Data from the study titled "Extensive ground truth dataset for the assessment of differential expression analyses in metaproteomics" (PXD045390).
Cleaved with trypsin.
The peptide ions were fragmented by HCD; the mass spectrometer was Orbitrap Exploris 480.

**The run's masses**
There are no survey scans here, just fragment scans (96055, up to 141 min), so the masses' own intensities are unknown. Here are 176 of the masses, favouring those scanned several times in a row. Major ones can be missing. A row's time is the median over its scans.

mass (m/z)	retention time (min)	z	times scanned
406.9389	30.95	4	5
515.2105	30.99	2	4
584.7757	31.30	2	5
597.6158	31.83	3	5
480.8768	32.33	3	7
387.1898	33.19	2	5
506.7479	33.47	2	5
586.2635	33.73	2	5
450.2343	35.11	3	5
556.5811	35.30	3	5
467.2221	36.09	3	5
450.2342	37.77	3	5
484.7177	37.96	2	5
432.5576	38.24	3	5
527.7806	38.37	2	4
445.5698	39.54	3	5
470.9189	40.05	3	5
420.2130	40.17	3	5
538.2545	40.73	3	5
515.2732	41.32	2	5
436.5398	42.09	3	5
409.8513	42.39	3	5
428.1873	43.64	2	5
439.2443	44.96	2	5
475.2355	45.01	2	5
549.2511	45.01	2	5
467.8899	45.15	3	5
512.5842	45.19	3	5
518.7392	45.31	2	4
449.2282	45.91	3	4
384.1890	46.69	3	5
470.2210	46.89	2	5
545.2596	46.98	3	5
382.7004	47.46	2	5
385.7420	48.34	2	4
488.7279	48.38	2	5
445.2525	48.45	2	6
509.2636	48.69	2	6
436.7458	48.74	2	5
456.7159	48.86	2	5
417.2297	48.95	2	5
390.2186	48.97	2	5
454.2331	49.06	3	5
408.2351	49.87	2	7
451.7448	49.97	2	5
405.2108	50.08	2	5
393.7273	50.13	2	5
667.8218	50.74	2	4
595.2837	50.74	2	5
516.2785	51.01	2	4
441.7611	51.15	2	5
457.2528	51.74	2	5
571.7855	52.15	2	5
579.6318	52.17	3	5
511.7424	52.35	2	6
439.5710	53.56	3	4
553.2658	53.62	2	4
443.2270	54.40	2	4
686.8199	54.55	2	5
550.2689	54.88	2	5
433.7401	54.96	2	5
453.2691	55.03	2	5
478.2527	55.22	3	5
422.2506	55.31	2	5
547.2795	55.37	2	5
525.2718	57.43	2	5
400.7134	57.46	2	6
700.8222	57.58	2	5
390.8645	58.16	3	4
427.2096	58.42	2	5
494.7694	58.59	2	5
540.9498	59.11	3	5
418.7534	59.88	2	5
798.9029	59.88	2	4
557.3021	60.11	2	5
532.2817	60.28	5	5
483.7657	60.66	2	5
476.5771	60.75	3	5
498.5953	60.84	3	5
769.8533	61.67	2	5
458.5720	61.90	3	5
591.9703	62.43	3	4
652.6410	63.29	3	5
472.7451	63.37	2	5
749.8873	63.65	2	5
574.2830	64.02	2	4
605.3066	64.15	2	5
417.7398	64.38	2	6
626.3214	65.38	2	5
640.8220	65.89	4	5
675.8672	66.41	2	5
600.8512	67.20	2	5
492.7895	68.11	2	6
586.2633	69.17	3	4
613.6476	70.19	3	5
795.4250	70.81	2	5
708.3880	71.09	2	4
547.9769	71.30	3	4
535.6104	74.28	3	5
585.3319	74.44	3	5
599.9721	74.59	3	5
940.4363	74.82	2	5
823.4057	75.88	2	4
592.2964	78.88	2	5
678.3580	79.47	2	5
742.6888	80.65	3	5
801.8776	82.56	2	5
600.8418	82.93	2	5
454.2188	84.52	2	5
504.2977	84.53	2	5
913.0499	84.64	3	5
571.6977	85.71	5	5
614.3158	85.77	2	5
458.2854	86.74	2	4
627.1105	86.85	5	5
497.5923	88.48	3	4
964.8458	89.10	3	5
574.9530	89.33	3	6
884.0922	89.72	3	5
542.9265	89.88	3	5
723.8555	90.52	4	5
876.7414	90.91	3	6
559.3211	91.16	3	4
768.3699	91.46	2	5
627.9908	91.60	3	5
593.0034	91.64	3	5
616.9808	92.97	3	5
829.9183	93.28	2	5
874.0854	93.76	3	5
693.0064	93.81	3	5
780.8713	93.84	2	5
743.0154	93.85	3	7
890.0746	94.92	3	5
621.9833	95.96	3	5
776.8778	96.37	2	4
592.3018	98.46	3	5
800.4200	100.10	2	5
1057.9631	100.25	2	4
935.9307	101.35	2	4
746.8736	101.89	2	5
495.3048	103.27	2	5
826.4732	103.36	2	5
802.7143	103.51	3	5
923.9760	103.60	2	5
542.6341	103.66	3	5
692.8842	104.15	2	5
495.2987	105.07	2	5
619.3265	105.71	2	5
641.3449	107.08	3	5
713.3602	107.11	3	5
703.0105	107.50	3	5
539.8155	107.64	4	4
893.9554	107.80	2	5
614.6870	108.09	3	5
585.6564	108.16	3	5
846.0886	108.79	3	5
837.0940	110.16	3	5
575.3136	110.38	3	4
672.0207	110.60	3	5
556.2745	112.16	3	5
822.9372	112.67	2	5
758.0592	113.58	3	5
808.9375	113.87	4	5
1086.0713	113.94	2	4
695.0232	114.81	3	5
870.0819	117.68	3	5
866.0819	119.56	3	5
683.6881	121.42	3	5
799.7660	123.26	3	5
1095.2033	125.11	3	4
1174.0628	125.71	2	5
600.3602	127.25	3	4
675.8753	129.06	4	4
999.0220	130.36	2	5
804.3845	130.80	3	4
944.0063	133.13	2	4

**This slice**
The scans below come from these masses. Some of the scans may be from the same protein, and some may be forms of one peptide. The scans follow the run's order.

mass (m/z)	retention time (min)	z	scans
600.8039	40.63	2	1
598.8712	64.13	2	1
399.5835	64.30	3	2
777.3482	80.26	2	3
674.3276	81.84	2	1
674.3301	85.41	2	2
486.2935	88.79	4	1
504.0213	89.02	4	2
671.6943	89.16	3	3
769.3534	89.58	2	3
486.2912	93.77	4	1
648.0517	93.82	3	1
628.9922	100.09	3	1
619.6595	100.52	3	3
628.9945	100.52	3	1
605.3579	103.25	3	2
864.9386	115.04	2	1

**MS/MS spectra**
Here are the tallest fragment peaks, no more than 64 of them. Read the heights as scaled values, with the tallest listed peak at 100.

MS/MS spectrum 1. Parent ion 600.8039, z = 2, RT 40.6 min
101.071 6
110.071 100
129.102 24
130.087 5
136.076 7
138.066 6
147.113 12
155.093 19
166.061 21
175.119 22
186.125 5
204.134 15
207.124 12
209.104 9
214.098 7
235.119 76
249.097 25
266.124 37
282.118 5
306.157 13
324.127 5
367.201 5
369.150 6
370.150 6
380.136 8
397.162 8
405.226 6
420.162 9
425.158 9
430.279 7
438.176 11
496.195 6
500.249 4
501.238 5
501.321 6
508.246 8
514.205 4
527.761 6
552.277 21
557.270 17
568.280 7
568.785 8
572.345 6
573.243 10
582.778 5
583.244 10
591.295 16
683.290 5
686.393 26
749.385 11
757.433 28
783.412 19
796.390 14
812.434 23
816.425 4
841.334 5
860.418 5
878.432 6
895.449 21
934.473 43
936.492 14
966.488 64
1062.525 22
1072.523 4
Sequence: PHAVLDNSYGK
Probability correct: 99%
Labelled peaks: 110.071 (imm(H)), 129.102 (y1-H2O), 130.087 (y1-NH3), 136.076 (imm(Y)), 147.113 (y1), 186.125 (y2-H2O), 204.134 (y2), 207.124 (a2), 209.104 (internal-HA), 235.119 (b2), 306.157 (b3), 367.201 (y3), 405.226 (b4), 527.761 (b10^2+), 552.277 (y10^2+), 568.280 (y5), 683.290 (y6), 796.390 (y7), 878.432 (y8-NH3), 895.449 (y8), 966.488 (y9)

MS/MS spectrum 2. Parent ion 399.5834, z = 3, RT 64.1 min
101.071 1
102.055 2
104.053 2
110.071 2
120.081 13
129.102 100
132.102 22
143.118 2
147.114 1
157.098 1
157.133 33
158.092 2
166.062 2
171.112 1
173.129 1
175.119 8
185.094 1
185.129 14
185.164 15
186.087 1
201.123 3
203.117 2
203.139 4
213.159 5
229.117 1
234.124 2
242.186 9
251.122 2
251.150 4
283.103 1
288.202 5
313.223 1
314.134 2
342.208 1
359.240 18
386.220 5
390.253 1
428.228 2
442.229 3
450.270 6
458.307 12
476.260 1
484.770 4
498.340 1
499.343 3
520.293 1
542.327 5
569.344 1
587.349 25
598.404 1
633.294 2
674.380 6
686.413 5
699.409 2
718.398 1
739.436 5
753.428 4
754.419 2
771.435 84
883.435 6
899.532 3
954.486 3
Sequence: LALKPSEVALR
Probability correct: 99%
Labelled peaks: 102.055 (imm(E)), 143.118 (internal-VA-CO), 157.133 (a2), 158.092 (y1-NH3), 171.112 (internal-VA), 175.119 (y1), 185.129 (b2), 201.123 (internal-EV-CO), 229.117 (internal-EV), 242.186 (internal-LK), 288.202 (y2), 313.223 (internal-ALK), 314.134 (internal-PSE), 359.240 (y3), 386.220 (y7^2+), 442.229 (internal-KPSE), 450.270 (y8^2+), 458.307 (y4), 542.327 (y10^2+), 569.344 (y5-H2O), 587.349 (y5), 674.380 (y6), 739.436 (b7), 753.428 (y7-H2O), 771.435 (y7), 899.532 (y8)

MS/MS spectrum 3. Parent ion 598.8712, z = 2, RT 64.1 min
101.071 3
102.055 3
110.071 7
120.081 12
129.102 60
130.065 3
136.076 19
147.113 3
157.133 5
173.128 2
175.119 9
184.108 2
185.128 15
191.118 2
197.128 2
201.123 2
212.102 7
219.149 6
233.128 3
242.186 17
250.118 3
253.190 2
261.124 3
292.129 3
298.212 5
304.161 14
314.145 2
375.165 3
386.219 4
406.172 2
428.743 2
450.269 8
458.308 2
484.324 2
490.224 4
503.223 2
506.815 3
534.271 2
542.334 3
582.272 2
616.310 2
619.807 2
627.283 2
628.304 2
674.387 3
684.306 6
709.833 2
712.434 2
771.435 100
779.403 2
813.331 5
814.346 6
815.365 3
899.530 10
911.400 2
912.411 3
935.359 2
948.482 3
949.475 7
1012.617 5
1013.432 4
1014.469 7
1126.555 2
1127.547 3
Same neutral mass as scan 2, in a different charge state and at about the same time. Recurring here: that scan's y1, y4, y6, y7, y7^2+, y8, y8^2+ and y10^2+.
Sequence: LALKPSEVALR
Probability correct: 99%
Labelled peaks: 102.055 (imm(E)), 157.133 (a2), 175.119 (y1), 185.128 (b2), 298.212 (b3), 386.219 (y7^2+), 450.269 (y8^2+), 458.308 (y4), 506.815 (y9^2+), 542.334 (y10^2+), 674.387 (y6), 771.435 (y7), 899.530 (y8), 1012.617 (y9)

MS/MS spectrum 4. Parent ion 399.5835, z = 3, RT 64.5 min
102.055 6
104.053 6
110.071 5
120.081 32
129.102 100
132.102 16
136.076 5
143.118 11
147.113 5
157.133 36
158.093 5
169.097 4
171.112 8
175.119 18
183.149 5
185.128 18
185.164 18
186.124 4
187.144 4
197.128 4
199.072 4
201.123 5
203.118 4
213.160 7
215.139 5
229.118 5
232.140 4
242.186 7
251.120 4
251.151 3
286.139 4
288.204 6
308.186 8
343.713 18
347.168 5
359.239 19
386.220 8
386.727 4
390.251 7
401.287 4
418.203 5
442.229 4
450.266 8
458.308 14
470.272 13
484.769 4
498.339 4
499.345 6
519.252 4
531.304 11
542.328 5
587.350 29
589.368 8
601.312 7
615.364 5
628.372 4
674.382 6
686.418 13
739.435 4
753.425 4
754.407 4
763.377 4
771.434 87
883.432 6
Same precursor as scan 2 and at about the same time. Recurring here: scan 2's y3, y4, y5, y6, y7, y7^2+, y8^2+ and y10^2+.
Sequence: LALKPSEVALR
Probability correct: 99%
Labelled peaks: 102.055 (imm(E)), 157.133 (a2), 158.093 (y1-NH3), 175.119 (y1), 185.128 (b2), 288.204 (y2), 359.239 (y3), 386.220 (y7^2+), 442.229 (internal-KPSE), 450.266 (y8^2+), 458.308 (y4), 542.328 (y10^2+), 587.350 (y5), 674.382 (y6), 739.435 (b7), 753.425 (y7-H2O), 754.407 (y7-NH3), 771.434 (y7)

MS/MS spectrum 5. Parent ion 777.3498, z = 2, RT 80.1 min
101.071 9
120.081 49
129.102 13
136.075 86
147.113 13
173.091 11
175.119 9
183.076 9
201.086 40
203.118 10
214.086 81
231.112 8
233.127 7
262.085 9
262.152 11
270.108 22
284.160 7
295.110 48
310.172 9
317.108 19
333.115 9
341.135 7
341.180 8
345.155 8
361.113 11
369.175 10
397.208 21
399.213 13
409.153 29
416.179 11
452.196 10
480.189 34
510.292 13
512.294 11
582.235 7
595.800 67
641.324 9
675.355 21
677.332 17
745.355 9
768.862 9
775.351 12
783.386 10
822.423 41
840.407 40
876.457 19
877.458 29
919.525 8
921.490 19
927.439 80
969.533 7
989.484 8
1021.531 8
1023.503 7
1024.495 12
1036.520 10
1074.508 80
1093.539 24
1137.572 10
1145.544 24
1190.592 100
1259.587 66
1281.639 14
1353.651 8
Sequence: FM[Oxidation]NAFSGGTDLSYK
Probability correct: 99%
Labelled peaks: 120.081 (imm(F)), 129.102 (y1-H2O), 136.075 (imm(Y)), 147.113 (y1), 231.112 (b2-CH4SO), 262.085 (internal-M[Oxidation]N), 295.110 (b2), 310.172 (y2), 345.155 (b3-CH4SO), 397.208 (y3), 409.153 (b3), 452.196 (a4), 480.189 (b4), 510.292 (y4), 745.355 (precursor-CH4SO^2+), 783.386 (y7), 840.407 (y8), 927.439 (y9), 1074.508 (y10), 1145.544 (y11), 1259.587 (y12)

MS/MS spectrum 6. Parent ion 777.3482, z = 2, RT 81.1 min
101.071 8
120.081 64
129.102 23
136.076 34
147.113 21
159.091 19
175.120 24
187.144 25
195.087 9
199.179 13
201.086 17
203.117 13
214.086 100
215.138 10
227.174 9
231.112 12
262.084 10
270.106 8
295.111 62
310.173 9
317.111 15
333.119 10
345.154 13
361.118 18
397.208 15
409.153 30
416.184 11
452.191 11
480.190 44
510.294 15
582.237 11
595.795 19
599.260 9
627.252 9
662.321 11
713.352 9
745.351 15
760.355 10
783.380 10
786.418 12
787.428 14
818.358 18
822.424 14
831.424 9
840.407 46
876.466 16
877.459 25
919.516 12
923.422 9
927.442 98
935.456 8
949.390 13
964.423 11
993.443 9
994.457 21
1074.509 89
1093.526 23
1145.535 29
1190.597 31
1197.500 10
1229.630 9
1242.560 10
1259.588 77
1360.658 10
Same precursor as scan 5. Recurring here: scan 5's y3, y4, y7, y8, y9, y10, y11 and y12.
Sequence: FM[Oxidation]NAFSGGTDLSYK
Probability correct: 99%
Labelled peaks: 120.081 (imm(F)), 129.102 (y1-H2O), 136.076 (imm(Y)), 147.113 (y1), 231.112 (b2-CH4SO), 262.084 (internal-M[Oxidation]N), 295.111 (b2), 310.173 (y2), 333.119 (internal-M[Oxidation]NA), 345.154 (b3-CH4SO), 397.208 (y3), 409.153 (b3), 480.190 (b4), 510.294 (y4), 599.260 (a5), 627.252 (b5), 745.351 (precursor-CH4SO^2+), 783.380 (y7), 840.407 (y8), 927.442 (y9), 1074.509 (y10), 1145.535 (y11), 1242.560 (y12-NH3), 1259.588 (y12)

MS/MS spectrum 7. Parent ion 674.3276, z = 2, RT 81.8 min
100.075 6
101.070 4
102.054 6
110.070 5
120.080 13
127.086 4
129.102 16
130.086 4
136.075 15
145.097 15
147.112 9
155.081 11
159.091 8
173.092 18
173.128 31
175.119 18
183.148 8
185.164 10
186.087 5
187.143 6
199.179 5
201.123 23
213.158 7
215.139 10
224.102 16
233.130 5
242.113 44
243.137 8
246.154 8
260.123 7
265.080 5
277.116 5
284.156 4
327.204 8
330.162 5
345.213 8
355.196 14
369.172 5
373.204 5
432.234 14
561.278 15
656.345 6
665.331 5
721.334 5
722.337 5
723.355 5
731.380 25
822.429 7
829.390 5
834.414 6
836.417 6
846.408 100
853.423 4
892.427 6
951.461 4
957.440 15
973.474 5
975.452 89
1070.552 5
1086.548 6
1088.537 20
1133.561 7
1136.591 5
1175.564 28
Sequence: ATSLEDGIEWAR
Probability correct: 99%
Labelled peaks: 102.054 (imm(E)), 145.097 (a2), 155.081 (b2-H2O), 159.091 (imm(W)), 173.092 (b2), 173.128 (internal-SL-CO), 175.119 (y1), 201.123 (internal-SL), 242.113 (b3-H2O), 246.154 (y2), 260.123 (b3), 345.213 (a4), 355.196 (b4-H2O), 373.204 (b4), 432.234 (y3), 561.278 (y4), 656.345 (y5-H2O), 665.331 (precursor-H2O^2+), 731.380 (y6), 829.390 (y7-NH3), 846.408 (y7), 957.440 (y8-H2O), 975.452 (y8), 1088.537 (y9), 1175.564 (y10)

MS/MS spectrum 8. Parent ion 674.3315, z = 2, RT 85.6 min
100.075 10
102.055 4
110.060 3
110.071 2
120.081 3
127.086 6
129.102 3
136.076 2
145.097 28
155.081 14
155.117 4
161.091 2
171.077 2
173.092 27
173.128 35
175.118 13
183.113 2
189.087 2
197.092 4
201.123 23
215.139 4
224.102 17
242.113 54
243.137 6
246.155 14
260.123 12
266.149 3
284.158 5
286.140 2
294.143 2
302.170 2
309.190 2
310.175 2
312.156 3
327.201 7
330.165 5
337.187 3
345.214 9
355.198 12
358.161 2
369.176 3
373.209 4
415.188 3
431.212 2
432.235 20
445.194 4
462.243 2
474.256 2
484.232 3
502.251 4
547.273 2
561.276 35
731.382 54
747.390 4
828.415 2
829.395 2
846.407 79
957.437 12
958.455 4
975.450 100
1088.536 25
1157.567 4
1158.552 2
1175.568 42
The same precursor as scan 7, but 4 min later. Recurring here: that scan's y2, y3, y4, y6, y7, y8, y9 and y10.
Sequence: ATSLEDGIEWAR
Probability correct: 99%
Labelled peaks: 102.055 (imm(E)), 145.097 (a2), 155.081 (b2-H2O), 161.091 (internal-TS-CO), 171.077 (internal-TS-H2O), 173.092 (b2), 173.128 (internal-SL-CO), 175.118 (y1), 183.113 (internal-SL-H2O), 189.087 (internal-TS), 201.123 (internal-SL), 242.113 (b3-H2O), 246.155 (y2), 260.123 (b3), 284.158 (internal-TSL-H2O), 286.140 (internal-DGI), 302.170 (internal-TSL), 312.156 (internal-SLE-H2O), 330.165 (internal-SLE), 345.214 (a4), 355.198 (b4-H2O), 358.161 (internal-LED), 373.209 (b4), 431.212 (internal-TSLE), 432.235 (y3), 445.194 (internal-SLED), 474.256 (a5), 502.251 (b5), 561.276 (y4), 731.382 (y6), 846.407 (y7), 957.437 (y8-H2O), 975.450 (y8), 1088.536 (y9), 1157.567 (y10-H2O), 1175.568 (y10)

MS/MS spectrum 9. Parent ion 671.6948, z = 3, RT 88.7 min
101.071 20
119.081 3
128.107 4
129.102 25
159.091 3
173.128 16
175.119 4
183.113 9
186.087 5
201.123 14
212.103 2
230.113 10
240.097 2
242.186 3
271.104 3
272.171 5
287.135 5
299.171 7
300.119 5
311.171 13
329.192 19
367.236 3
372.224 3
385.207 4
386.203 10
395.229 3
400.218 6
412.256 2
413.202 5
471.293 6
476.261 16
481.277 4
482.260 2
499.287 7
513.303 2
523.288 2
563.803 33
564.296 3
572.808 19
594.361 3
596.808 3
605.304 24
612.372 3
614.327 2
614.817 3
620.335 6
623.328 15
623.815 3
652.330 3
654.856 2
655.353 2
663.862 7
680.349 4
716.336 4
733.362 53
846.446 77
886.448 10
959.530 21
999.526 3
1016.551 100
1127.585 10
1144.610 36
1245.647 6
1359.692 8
Sequence: KIPSDIPVEDWITESKR
Probability correct: 90%
Labelled peaks: 159.091 (imm(W)), 175.119 (y1), 242.186 (b2), 481.277 (b9-H2O^2+), 523.288 (b5-H2O), 620.335 (y5), 680.349 (y11^2+), 886.448 (y15^2+), 1359.692 (y11)

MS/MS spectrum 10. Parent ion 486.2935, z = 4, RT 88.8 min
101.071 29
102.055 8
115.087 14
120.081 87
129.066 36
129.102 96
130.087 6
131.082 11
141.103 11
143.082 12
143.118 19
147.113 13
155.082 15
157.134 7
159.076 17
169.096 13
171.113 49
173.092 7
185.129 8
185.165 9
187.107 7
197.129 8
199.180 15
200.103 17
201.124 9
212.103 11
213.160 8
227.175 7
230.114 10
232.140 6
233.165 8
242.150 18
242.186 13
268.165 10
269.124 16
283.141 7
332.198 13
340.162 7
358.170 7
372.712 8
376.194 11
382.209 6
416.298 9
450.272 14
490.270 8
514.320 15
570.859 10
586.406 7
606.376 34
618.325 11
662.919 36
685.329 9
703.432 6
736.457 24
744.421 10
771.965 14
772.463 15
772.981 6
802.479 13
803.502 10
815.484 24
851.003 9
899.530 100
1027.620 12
Sequence: LGAASAFLALKPSEVALRK
Probability correct: 99%
Labelled peaks: 101.071 (internal-GA-CO), 102.055 (imm(E)), 115.087 (internal-AA-CO), 120.081 (imm(F)), 129.066 (internal-GA), 129.102 (y1-H2O), 130.087 (y1-NH3), 131.082 (internal-AS-CO), 143.082 (internal-AA), 143.118 (a2), 147.113 (y1), 157.134 (internal-LA-CO), 159.076 (internal-AS), 171.113 (b2), 185.129 (internal-LA), 200.103 (internal-GAA), 212.103 (internal-AAS-H2O), 230.114 (internal-AAS), 242.150 (b3), 242.186 (internal-LK), 268.165 (y7^3+), 332.198 (internal-AFL), 382.209 (b5-H2O), 416.298 (y3), 450.272 (y8^2+), 514.320 (y9^2+), 570.859 (y10^2+), 586.406 (y5), 606.376 (y11^2+), 618.325 (b7), 662.919 (y12^2+), 736.457 (y13^2+), 771.965 (y14^2+), 772.463 (y14^2+ isotope), 802.479 (y7), 815.484 (y15^2+), 851.003 (y16^2+), 899.530 (y8), 1027.620 (y9)

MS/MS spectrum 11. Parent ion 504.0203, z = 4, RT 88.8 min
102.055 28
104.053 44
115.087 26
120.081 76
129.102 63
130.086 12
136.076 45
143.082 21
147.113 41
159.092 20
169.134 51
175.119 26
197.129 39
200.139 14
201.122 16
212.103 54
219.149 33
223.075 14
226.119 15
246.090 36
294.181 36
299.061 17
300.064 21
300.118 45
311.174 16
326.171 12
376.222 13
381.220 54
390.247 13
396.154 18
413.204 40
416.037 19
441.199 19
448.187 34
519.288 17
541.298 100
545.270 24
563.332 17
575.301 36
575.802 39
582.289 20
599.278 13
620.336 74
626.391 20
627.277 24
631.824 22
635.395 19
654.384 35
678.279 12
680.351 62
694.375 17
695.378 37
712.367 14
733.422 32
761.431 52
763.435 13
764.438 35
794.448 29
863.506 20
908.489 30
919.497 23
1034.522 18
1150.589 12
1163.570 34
Same neutral mass as scan 9, at another charge and at about the same time. The peaks in common include scan 9's y1, y5 and y11^2+.
Sequence: KIPSDIPVEDWITESKR
Probability correct: 99%
Labelled peaks: 102.055 (imm(E)), 159.092 (imm(W)), 175.119 (y1), 300.118 (internal-PSD), 326.171 (internal-DIP), 376.222 (b7^2+), 390.247 (y3), 413.204 (internal-IPSD), 441.199 (internal-PVED), 519.288 (y4), 541.298 (b5), 582.289 (y9^2+), 620.336 (y5), 626.391 (a6), 627.277 (internal-PVEDW), 631.824 (y10^2+), 654.384 (b6), 680.351 (y11^2+), 733.422 (y6), 919.497 (y7), 1034.522 (y8), 1163.570 (y9)

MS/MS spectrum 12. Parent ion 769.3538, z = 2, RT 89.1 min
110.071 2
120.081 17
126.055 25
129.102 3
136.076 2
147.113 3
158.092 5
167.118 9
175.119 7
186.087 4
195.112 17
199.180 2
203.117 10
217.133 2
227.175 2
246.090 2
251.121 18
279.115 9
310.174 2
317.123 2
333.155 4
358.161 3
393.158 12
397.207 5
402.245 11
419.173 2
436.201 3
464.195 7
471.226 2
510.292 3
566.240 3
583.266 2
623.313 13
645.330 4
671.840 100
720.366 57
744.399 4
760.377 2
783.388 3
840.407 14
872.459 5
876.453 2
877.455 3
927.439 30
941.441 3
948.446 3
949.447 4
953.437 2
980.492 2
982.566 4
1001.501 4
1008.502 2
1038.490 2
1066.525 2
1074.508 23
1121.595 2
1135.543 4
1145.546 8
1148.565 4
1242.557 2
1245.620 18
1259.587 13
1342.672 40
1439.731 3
Relative to scan 6, the neutral mass is about 15.99 Da lighter. Shared peaks include scan 6's y3, y4, y7, y8, y9, y10, y11 and y12. Moved by the same mass: that scan's b2 to 279.115, b3 to 393.158, b4 to 464.195.
Sequence: FMNAFSGGTDLSYK
Probability correct: 99%
Labelled peaks: 120.081 (imm(F)), 129.102 (y1-H2O), 136.076 (imm(Y)), 147.113 (y1), 251.121 (a2), 279.115 (b2), 310.174 (y2), 333.155 (internal-NAF), 393.158 (b3), 397.207 (y3), 436.201 (a4), 464.195 (b4), 510.292 (y4), 783.388 (y7), 840.407 (y8), 927.439 (y9), 1074.508 (y10), 1145.546 (y11), 1242.557 (y12-NH3), 1259.587 (y12)

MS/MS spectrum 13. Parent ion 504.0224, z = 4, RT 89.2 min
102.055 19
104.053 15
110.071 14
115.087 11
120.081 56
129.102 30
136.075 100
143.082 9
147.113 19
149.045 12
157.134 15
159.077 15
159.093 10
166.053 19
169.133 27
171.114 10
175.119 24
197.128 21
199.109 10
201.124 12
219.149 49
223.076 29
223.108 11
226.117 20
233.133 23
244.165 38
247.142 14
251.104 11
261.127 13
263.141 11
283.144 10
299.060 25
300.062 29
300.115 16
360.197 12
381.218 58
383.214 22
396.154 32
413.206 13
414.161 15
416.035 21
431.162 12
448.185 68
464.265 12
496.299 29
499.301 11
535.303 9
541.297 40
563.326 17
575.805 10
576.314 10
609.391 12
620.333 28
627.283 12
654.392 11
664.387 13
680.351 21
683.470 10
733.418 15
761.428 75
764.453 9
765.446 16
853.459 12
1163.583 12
Same neutral mass as scan 9, at another charge. The peaks in common include that scan's y1, y5 and y11^2+.
Sequence: KIPSDIPVEDWITESKR
Probability correct: 90%
Labelled peaks: 102.055 (imm(E)), 159.093 (imm(W)), 175.119 (y1), 541.297 (b5), 620.333 (y5), 654.392 (b6), 680.351 (y11^2+), 733.418 (y6), 1163.583 (y9)

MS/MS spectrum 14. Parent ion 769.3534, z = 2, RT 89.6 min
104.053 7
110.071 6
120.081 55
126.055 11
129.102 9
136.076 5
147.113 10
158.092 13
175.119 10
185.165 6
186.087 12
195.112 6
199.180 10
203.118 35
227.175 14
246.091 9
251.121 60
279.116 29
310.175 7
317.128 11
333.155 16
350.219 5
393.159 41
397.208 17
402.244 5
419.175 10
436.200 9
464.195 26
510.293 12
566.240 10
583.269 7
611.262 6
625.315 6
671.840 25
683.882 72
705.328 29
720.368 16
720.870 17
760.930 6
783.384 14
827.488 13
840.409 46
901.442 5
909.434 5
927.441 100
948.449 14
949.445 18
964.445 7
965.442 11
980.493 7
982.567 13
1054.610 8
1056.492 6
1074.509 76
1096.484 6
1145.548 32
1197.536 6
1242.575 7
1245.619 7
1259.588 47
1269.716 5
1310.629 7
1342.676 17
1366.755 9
The same precursor as scan 12 and at about the same time. Shared peaks include that scan's y3, y4, y7, y8, y9, y10, y11 and y12.
Sequence: FMNAFSGGTDLSYK
Probability correct: 99%
Labelled peaks: 104.053 (imm(M)), 120.081 (imm(F)), 129.102 (y1-H2O), 136.076 (imm(Y)), 147.113 (y1), 158.092 (internal-NA-CO), 186.087 (internal-NA), 246.091 (internal-MN), 251.121 (a2), 279.116 (b2), 310.175 (y2), 317.128 (internal-MNA), 333.155 (internal-NAF), 393.159 (b3), 397.208 (y3), 436.200 (a4), 464.195 (b4), 510.293 (y4), 583.269 (a5), 611.262 (b5), 625.315 (y5), 783.384 (y7), 840.409 (y8), 909.434 (y9-H2O), 927.441 (y9), 1056.492 (y10-H2O), 1074.509 (y10), 1145.548 (y11), 1259.588 (y12)

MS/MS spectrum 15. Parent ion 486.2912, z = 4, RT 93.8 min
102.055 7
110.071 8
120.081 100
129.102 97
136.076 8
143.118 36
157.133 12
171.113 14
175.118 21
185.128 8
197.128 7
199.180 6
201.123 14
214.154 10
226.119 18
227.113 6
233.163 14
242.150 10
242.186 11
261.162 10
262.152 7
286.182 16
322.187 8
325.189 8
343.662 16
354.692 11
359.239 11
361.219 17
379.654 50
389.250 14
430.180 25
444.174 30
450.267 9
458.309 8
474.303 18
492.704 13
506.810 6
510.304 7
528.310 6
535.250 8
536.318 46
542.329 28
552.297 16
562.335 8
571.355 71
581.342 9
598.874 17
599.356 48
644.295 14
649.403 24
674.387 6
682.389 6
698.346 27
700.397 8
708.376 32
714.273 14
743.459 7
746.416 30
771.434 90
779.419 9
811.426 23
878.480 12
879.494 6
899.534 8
Against scan 4, this peptide measures about 745.41 Da heavier. The peaks in common include that scan's y1, y3, y4, y6, y7, y8^2+ and y10^2+.
Sequence: KLGAASAFLALKPSEVALR
Probability correct: 99%
Labelled peaks: 102.055 (imm(E)), 120.081 (imm(F)), 175.118 (y1), 242.150 (internal-LGA), 242.186 (b2), 359.239 (y3), 450.267 (y8^2+), 458.309 (y4), 506.810 (y9^2+), 510.304 (b6-H2O), 528.310 (b6), 542.329 (y10^2+), 571.355 (a7), 581.342 (b7-H2O), 598.874 (y11^2+), 599.356 (b7), 674.387 (y6), 746.416 (b8), 771.434 (y7), 899.534 (y8)
Probable second peptide in the scan: DGGKPVSGILFLTR/3 at m/z 487.28, with 389.250 (y3), 536.318 (y4), 649.403 (y5), 698.346 (b8), 811.426 (b9)

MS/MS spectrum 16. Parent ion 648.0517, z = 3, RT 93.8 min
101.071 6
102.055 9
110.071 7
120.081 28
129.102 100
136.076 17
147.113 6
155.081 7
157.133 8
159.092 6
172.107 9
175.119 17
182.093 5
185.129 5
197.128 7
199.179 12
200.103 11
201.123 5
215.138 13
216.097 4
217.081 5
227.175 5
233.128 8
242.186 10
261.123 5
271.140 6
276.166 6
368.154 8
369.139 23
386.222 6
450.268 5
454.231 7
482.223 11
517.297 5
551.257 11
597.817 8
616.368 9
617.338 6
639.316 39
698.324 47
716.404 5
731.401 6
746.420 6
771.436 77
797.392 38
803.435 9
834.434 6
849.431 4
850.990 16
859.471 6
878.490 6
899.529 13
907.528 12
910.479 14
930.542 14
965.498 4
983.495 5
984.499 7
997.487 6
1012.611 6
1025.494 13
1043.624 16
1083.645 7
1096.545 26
Same neutral mass as scan 15, at another charge and at about the same time. Shared peaks include that scan's b2, b8, y1, y7, y8 and y8^2+.
Sequence: KLGAASAFLALKPSEVALR
Probability correct: 90%
Labelled peaks: 102.055 (imm(E)), 120.081 (imm(F)), 175.119 (y1), 242.186 (b2), 386.222 (y7^2+), 450.268 (y8^2+), 746.420 (b8), 771.436 (y7), 850.990 (y17^2+), 899.529 (y8), 907.528 (y18^2+), 930.542 (b10), 1012.611 (y9), 1043.624 (b11), 1083.645 (y10)
Probable second peptide in the scan: QAADLVFFNDR/2 at m/z 648.32, with 200.103 (b2), 271.140 (b3), 551.257 (y4), 698.324 (y5), 797.392 (y6), 910.479 (y7), 1096.545 (y9)

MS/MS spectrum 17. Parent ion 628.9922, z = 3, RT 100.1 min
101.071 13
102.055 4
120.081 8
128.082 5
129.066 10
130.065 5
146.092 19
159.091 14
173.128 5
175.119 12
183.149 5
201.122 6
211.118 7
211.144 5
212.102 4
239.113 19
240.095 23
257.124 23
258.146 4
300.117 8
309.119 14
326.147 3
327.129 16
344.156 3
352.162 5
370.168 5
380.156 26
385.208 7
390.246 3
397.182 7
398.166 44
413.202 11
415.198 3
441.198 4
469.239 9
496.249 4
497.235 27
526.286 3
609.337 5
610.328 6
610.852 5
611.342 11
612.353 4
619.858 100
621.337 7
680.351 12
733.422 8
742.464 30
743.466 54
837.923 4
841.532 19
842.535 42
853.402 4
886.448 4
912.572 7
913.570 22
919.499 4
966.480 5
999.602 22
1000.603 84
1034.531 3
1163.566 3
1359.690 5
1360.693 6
Against scan 11, this peptide measures about 128.10 Da lighter. The peaks in common include scan 11's y1, y3, y6, y7, y8, y9 and y11^2+. Shifted by that mass: scan 11's b5 to 413.202 (b4 here), b6 to 526.286 (b5 here).
Sequence: IPSDIPVEDWITESKR
Probability correct: 90%
Labelled peaks: 102.055 (imm(E)), 159.091 (imm(W)), 175.119 (y1), 183.149 (a2), 211.144 (b2), 385.208 (a4), 390.246 (y3), 413.202 (b4), 526.286 (b5), 680.351 (y11^2+), 733.422 (y6), 837.923 (y14^2+), 886.448 (y15^2+), 919.499 (y7), 966.480 (b9), 1034.531 (y8), 1163.566 (y9), 1359.690 (y11), 1360.693 (y11 isotope)
Probable second peptide in the scan: QQSAVIPLLMR/2 at m/z 628.36, with 257.124 (b2), 344.156 (b3), 742.464 (y6), 841.532 (y7), 912.572 (y8), 999.602 (y9)

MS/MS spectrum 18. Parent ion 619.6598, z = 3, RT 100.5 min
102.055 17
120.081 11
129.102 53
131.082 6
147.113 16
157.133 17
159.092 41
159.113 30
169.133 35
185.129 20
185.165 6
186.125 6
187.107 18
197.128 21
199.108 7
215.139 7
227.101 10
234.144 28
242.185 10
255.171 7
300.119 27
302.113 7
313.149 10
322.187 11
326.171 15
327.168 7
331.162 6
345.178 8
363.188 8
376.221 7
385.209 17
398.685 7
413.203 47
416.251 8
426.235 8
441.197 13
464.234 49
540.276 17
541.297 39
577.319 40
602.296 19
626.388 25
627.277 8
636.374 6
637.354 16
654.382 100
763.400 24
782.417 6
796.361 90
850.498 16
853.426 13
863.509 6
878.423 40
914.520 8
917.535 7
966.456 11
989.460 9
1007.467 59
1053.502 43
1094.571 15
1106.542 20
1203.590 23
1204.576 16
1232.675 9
Compared with scan 11, the neutral mass is about 156.09 Da lighter. Shared peaks include scan 11's b5, b6 and b7^2+. Shifted by that mass: that scan's y4 to 363.188 (y3 here), y5 to 464.234 (y4 here), y6 to 577.319 (y5 here), y7 to 763.400 (y6 here), y8 to 878.423 (y7 here).
Sequence: KIPSDIPVEDWITESK
Probability correct: 99%
Labelled peaks: 102.055 (imm(E)), 129.102 (y1-H2O), 147.113 (y1), 159.092 (imm(W)), 169.133 (internal-PV-CO), 197.128 (internal-PV), 215.139 (internal-IT), 234.144 (y2), 242.185 (b2), 300.119 (internal-PSD), 302.113 (internal-DW), 326.171 (internal-DIP), 345.178 (y3-H2O), 363.188 (y3), 376.221 (b7^2+), 413.203 (internal-IPSD), 441.197 (internal-PVED), 464.234 (y4), 541.297 (b5), 577.319 (y5), 602.296 (y10^2+), 626.388 (a6), 627.277 (internal-PVEDW), 636.374 (b6-H2O), 637.354 (b6-NH3), 654.382 (b6), 763.400 (y6), 850.498 (b8), 878.423 (y7), 989.460 (y8-H2O), 1007.467 (y8), 1094.571 (b10), 1106.542 (y9), 1203.590 (y10)

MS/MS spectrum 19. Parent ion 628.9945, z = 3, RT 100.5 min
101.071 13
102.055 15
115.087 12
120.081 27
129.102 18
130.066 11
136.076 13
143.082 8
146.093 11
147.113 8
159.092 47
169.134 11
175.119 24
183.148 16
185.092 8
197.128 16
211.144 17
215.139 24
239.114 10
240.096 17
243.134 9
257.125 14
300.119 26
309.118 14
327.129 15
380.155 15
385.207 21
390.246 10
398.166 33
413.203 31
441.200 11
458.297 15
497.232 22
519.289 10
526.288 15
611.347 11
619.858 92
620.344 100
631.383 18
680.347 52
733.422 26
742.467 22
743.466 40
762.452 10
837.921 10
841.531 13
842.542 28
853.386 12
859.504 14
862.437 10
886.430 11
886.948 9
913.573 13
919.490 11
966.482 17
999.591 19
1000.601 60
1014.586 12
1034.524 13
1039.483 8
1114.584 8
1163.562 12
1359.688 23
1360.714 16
Same precursor as scan 17 and at about the same time. Recurring here: scan 17's y3, y6, y7, y8, y9, y11, y11^2+ and y14^2+.
Sequence: IPSDIPVEDWITESKR
Probability correct: 99%
Labelled peaks: 102.055 (imm(E)), 159.092 (imm(W)), 175.119 (y1), 183.148 (a2), 211.144 (b2), 300.119 (internal-PSD), 385.207 (a4), 390.246 (y3), 413.203 (b4), 441.200 (internal-PVED), 519.289 (y4), 526.288 (b5), 620.344 (y5), 680.347 (y11^2+), 733.422 (y6), 837.921 (y14^2+), 919.490 (y7), 966.482 (b9), 1034.524 (y8), 1163.562 (y9), 1359.688 (y11)

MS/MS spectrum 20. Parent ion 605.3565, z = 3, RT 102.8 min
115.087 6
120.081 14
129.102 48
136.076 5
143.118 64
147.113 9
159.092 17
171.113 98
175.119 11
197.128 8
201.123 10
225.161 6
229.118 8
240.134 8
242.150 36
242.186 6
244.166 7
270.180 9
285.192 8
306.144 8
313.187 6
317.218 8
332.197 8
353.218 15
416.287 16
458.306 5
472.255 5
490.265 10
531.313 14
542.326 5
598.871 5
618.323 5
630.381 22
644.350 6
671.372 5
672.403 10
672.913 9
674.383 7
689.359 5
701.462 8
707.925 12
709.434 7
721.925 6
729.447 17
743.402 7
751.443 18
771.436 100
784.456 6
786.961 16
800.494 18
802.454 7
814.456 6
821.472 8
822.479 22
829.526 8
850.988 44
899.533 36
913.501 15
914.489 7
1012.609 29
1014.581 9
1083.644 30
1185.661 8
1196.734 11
Compared with scan 16, the neutral mass is about 128.09 Da lighter. Shared peaks include scan 16's y1, y7, y8, y9, y10 and y17^2+. Moved by the same mass: that scan's b8 to 618.323 (b7 here), b10 to 802.454 (b9 here).
Sequence: LGAASAFLALKPSEVALR
Probability correct: 99%
Labelled peaks: 120.081 (imm(F)), 143.118 (a2), 171.113 (b2), 175.119 (y1), 201.123 (internal-EV-CO), 229.118 (internal-EV), 242.150 (b3), 242.186 (internal-LK), 285.192 (a4), 306.144 (internal-SAF), 313.187 (b4), 332.197 (internal-AFL), 458.306 (y4), 542.326 (y10^2+), 598.871 (y11^2+), 618.323 (b7), 672.403 (y12^2+), 674.383 (y6), 707.925 (y13^2+), 751.443 (y14^2+), 771.436 (y7), 786.961 (y15^2+), 802.454 (b9), 822.479 (y16^2+), 850.988 (y17^2+), 899.533 (y8), 1012.609 (y9), 1083.644 (y10), 1196.734 (y11)
Probable second peptide in the scan: GIVTGIEKDVAVVDVGLK/3 at m/z 604.69, with 147.113 (y1), 270.180 (b3), 317.218 (y3), 416.287 (y4), 531.313 (y5), 630.381 (y6), 729.447 (y7), 913.501 (b9), 1014.581 (y10)

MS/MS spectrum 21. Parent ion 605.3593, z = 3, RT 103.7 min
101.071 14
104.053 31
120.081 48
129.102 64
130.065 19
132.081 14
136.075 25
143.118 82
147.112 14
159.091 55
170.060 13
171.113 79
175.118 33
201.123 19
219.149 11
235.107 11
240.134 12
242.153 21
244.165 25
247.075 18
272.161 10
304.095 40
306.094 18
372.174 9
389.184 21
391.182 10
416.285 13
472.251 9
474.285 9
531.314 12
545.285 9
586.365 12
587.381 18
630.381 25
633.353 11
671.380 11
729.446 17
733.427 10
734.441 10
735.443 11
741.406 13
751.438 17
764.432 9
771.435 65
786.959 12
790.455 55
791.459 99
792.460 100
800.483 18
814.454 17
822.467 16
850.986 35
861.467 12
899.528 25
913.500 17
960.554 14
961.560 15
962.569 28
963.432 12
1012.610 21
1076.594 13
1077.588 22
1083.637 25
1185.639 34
The same precursor as scan 20. Recurring here: that scan's y1, y7, y8, y9, y14^2+, y15^2+, y16^2+ and y17^2+.
Sequence: LGAASAFLALKPSEVALR
Probability correct: 99%
Labelled peaks: 120.081 (imm(F)), 143.118 (a2), 171.113 (b2), 175.118 (y1), 751.438 (y14^2+), 771.435 (y7), 786.959 (y15^2+), 822.467 (y16^2+), 850.986 (y17^2+), 899.528 (y8), 1012.610 (y9)
Probable second peptide in the scan: GIVTGIEKDVAVVDVGLK/3 at m/z 604.69, with 147.112 (y1), 416.285 (y4), 531.314 (y5), 630.381 (y6), 729.446 (y7), 800.483 (y8), 913.500 (b9)

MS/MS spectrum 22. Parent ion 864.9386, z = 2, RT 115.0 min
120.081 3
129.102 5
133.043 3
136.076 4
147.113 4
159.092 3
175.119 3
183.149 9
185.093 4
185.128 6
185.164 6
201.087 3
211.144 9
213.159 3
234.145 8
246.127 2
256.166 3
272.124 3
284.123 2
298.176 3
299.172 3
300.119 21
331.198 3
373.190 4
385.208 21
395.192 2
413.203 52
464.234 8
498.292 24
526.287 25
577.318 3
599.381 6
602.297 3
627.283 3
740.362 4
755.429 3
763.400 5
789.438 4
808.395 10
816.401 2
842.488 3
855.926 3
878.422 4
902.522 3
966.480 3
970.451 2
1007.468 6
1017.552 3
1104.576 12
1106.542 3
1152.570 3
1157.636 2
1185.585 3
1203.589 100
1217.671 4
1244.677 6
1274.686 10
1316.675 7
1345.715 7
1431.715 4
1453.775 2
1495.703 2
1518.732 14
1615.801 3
Compared with scan 18, the neutral mass is about 128.09 Da lighter. The peaks in common include that scan's y4, y5, y6, y7, y8, y9, y10 and y10^2+. Moved by the same mass: that scan's b5 to 413.203 (b4 here), b6 to 526.287 (b5 here), b10 to 966.480 (b9 here).
Sequence: IPSDIPVEDWITESK
Probability correct: 99%
Labelled peaks: 129.102 (y1-H2O), 147.113 (y1), 159.092 (imm(W)), 183.149 (a2), 185.093 (internal-PS), 211.144 (b2), 234.145 (y2), 298.176 (b3), 300.119 (internal-PSD), 395.192 (b4-H2O), 413.203 (b4), 464.234 (y4), 498.292 (a5), 526.287 (b5), 577.318 (y5), 602.297 (y10^2+), 740.362 (internal-PVEDWI), 763.400 (y6), 808.395 (y14^2+), 855.926 (precursor-H2O^2+), 878.422 (y7), 966.480 (b9), 1007.468 (y8), 1106.542 (y9), 1185.585 (y10-H2O), 1203.589 (y10), 1316.675 (y11), 1518.732 (y13)
Probable second peptide in the scan: LAAEAGLSDLSLEDVVK/2 at m/z 865.46, with 185.128 (b2), 256.166 (b3), 385.208 (b4), 789.438 (y7), 902.522 (y8), 1017.552 (y9), 1104.576 (y10), 1274.686 (y12), 1345.715 (y13)

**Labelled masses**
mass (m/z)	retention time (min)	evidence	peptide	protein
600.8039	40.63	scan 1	PHAVLDNSYGK	pssK
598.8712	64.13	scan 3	LALKPSEVALR	pssK
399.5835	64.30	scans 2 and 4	LALKPSEVALR	pssK
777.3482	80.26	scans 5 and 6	FM[Oxidation]NAFSGGTDLSYK	pssK
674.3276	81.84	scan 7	ATSLEDGIEWAR	pssK
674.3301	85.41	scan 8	ATSLEDGIEWAR	pssK
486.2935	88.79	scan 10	LGAASAFLALKPSEVALRK	pssK
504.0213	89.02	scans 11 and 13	KIPSDIPVEDWITESKR	pssK
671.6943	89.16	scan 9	KIPSDIPVEDWITESKR	pssK
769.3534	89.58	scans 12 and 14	FMNAFSGGTDLSYK	pssK
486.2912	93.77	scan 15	KLGAASAFLALKPSEVALR	pssK
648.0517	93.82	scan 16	KLGAASAFLALKPSEVALR	pssK
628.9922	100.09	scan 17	IPSDIPVEDWITESKR	pssK
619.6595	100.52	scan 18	KIPSDIPVEDWITESK	pssK
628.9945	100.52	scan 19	IPSDIPVEDWITESKR	pssK
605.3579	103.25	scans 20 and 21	LGAASAFLALKPSEVALR	pssK
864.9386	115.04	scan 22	IPSDIPVEDWITESK	pssK

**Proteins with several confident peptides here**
- Scans 1, 2, 3, 4, 5, 6, 7, 8, 9, 10, 11, 12, 13, 14, 15, 16, 17, 18, 19, 20, 21 and 22: 11 peptides of Polysaccharide polymerisation protein (pssK, Q1MD42, Rhizobium johnstonii). These scans cover residues 205-221, 228-247, 286-296 and 300-325 of its 334 residues.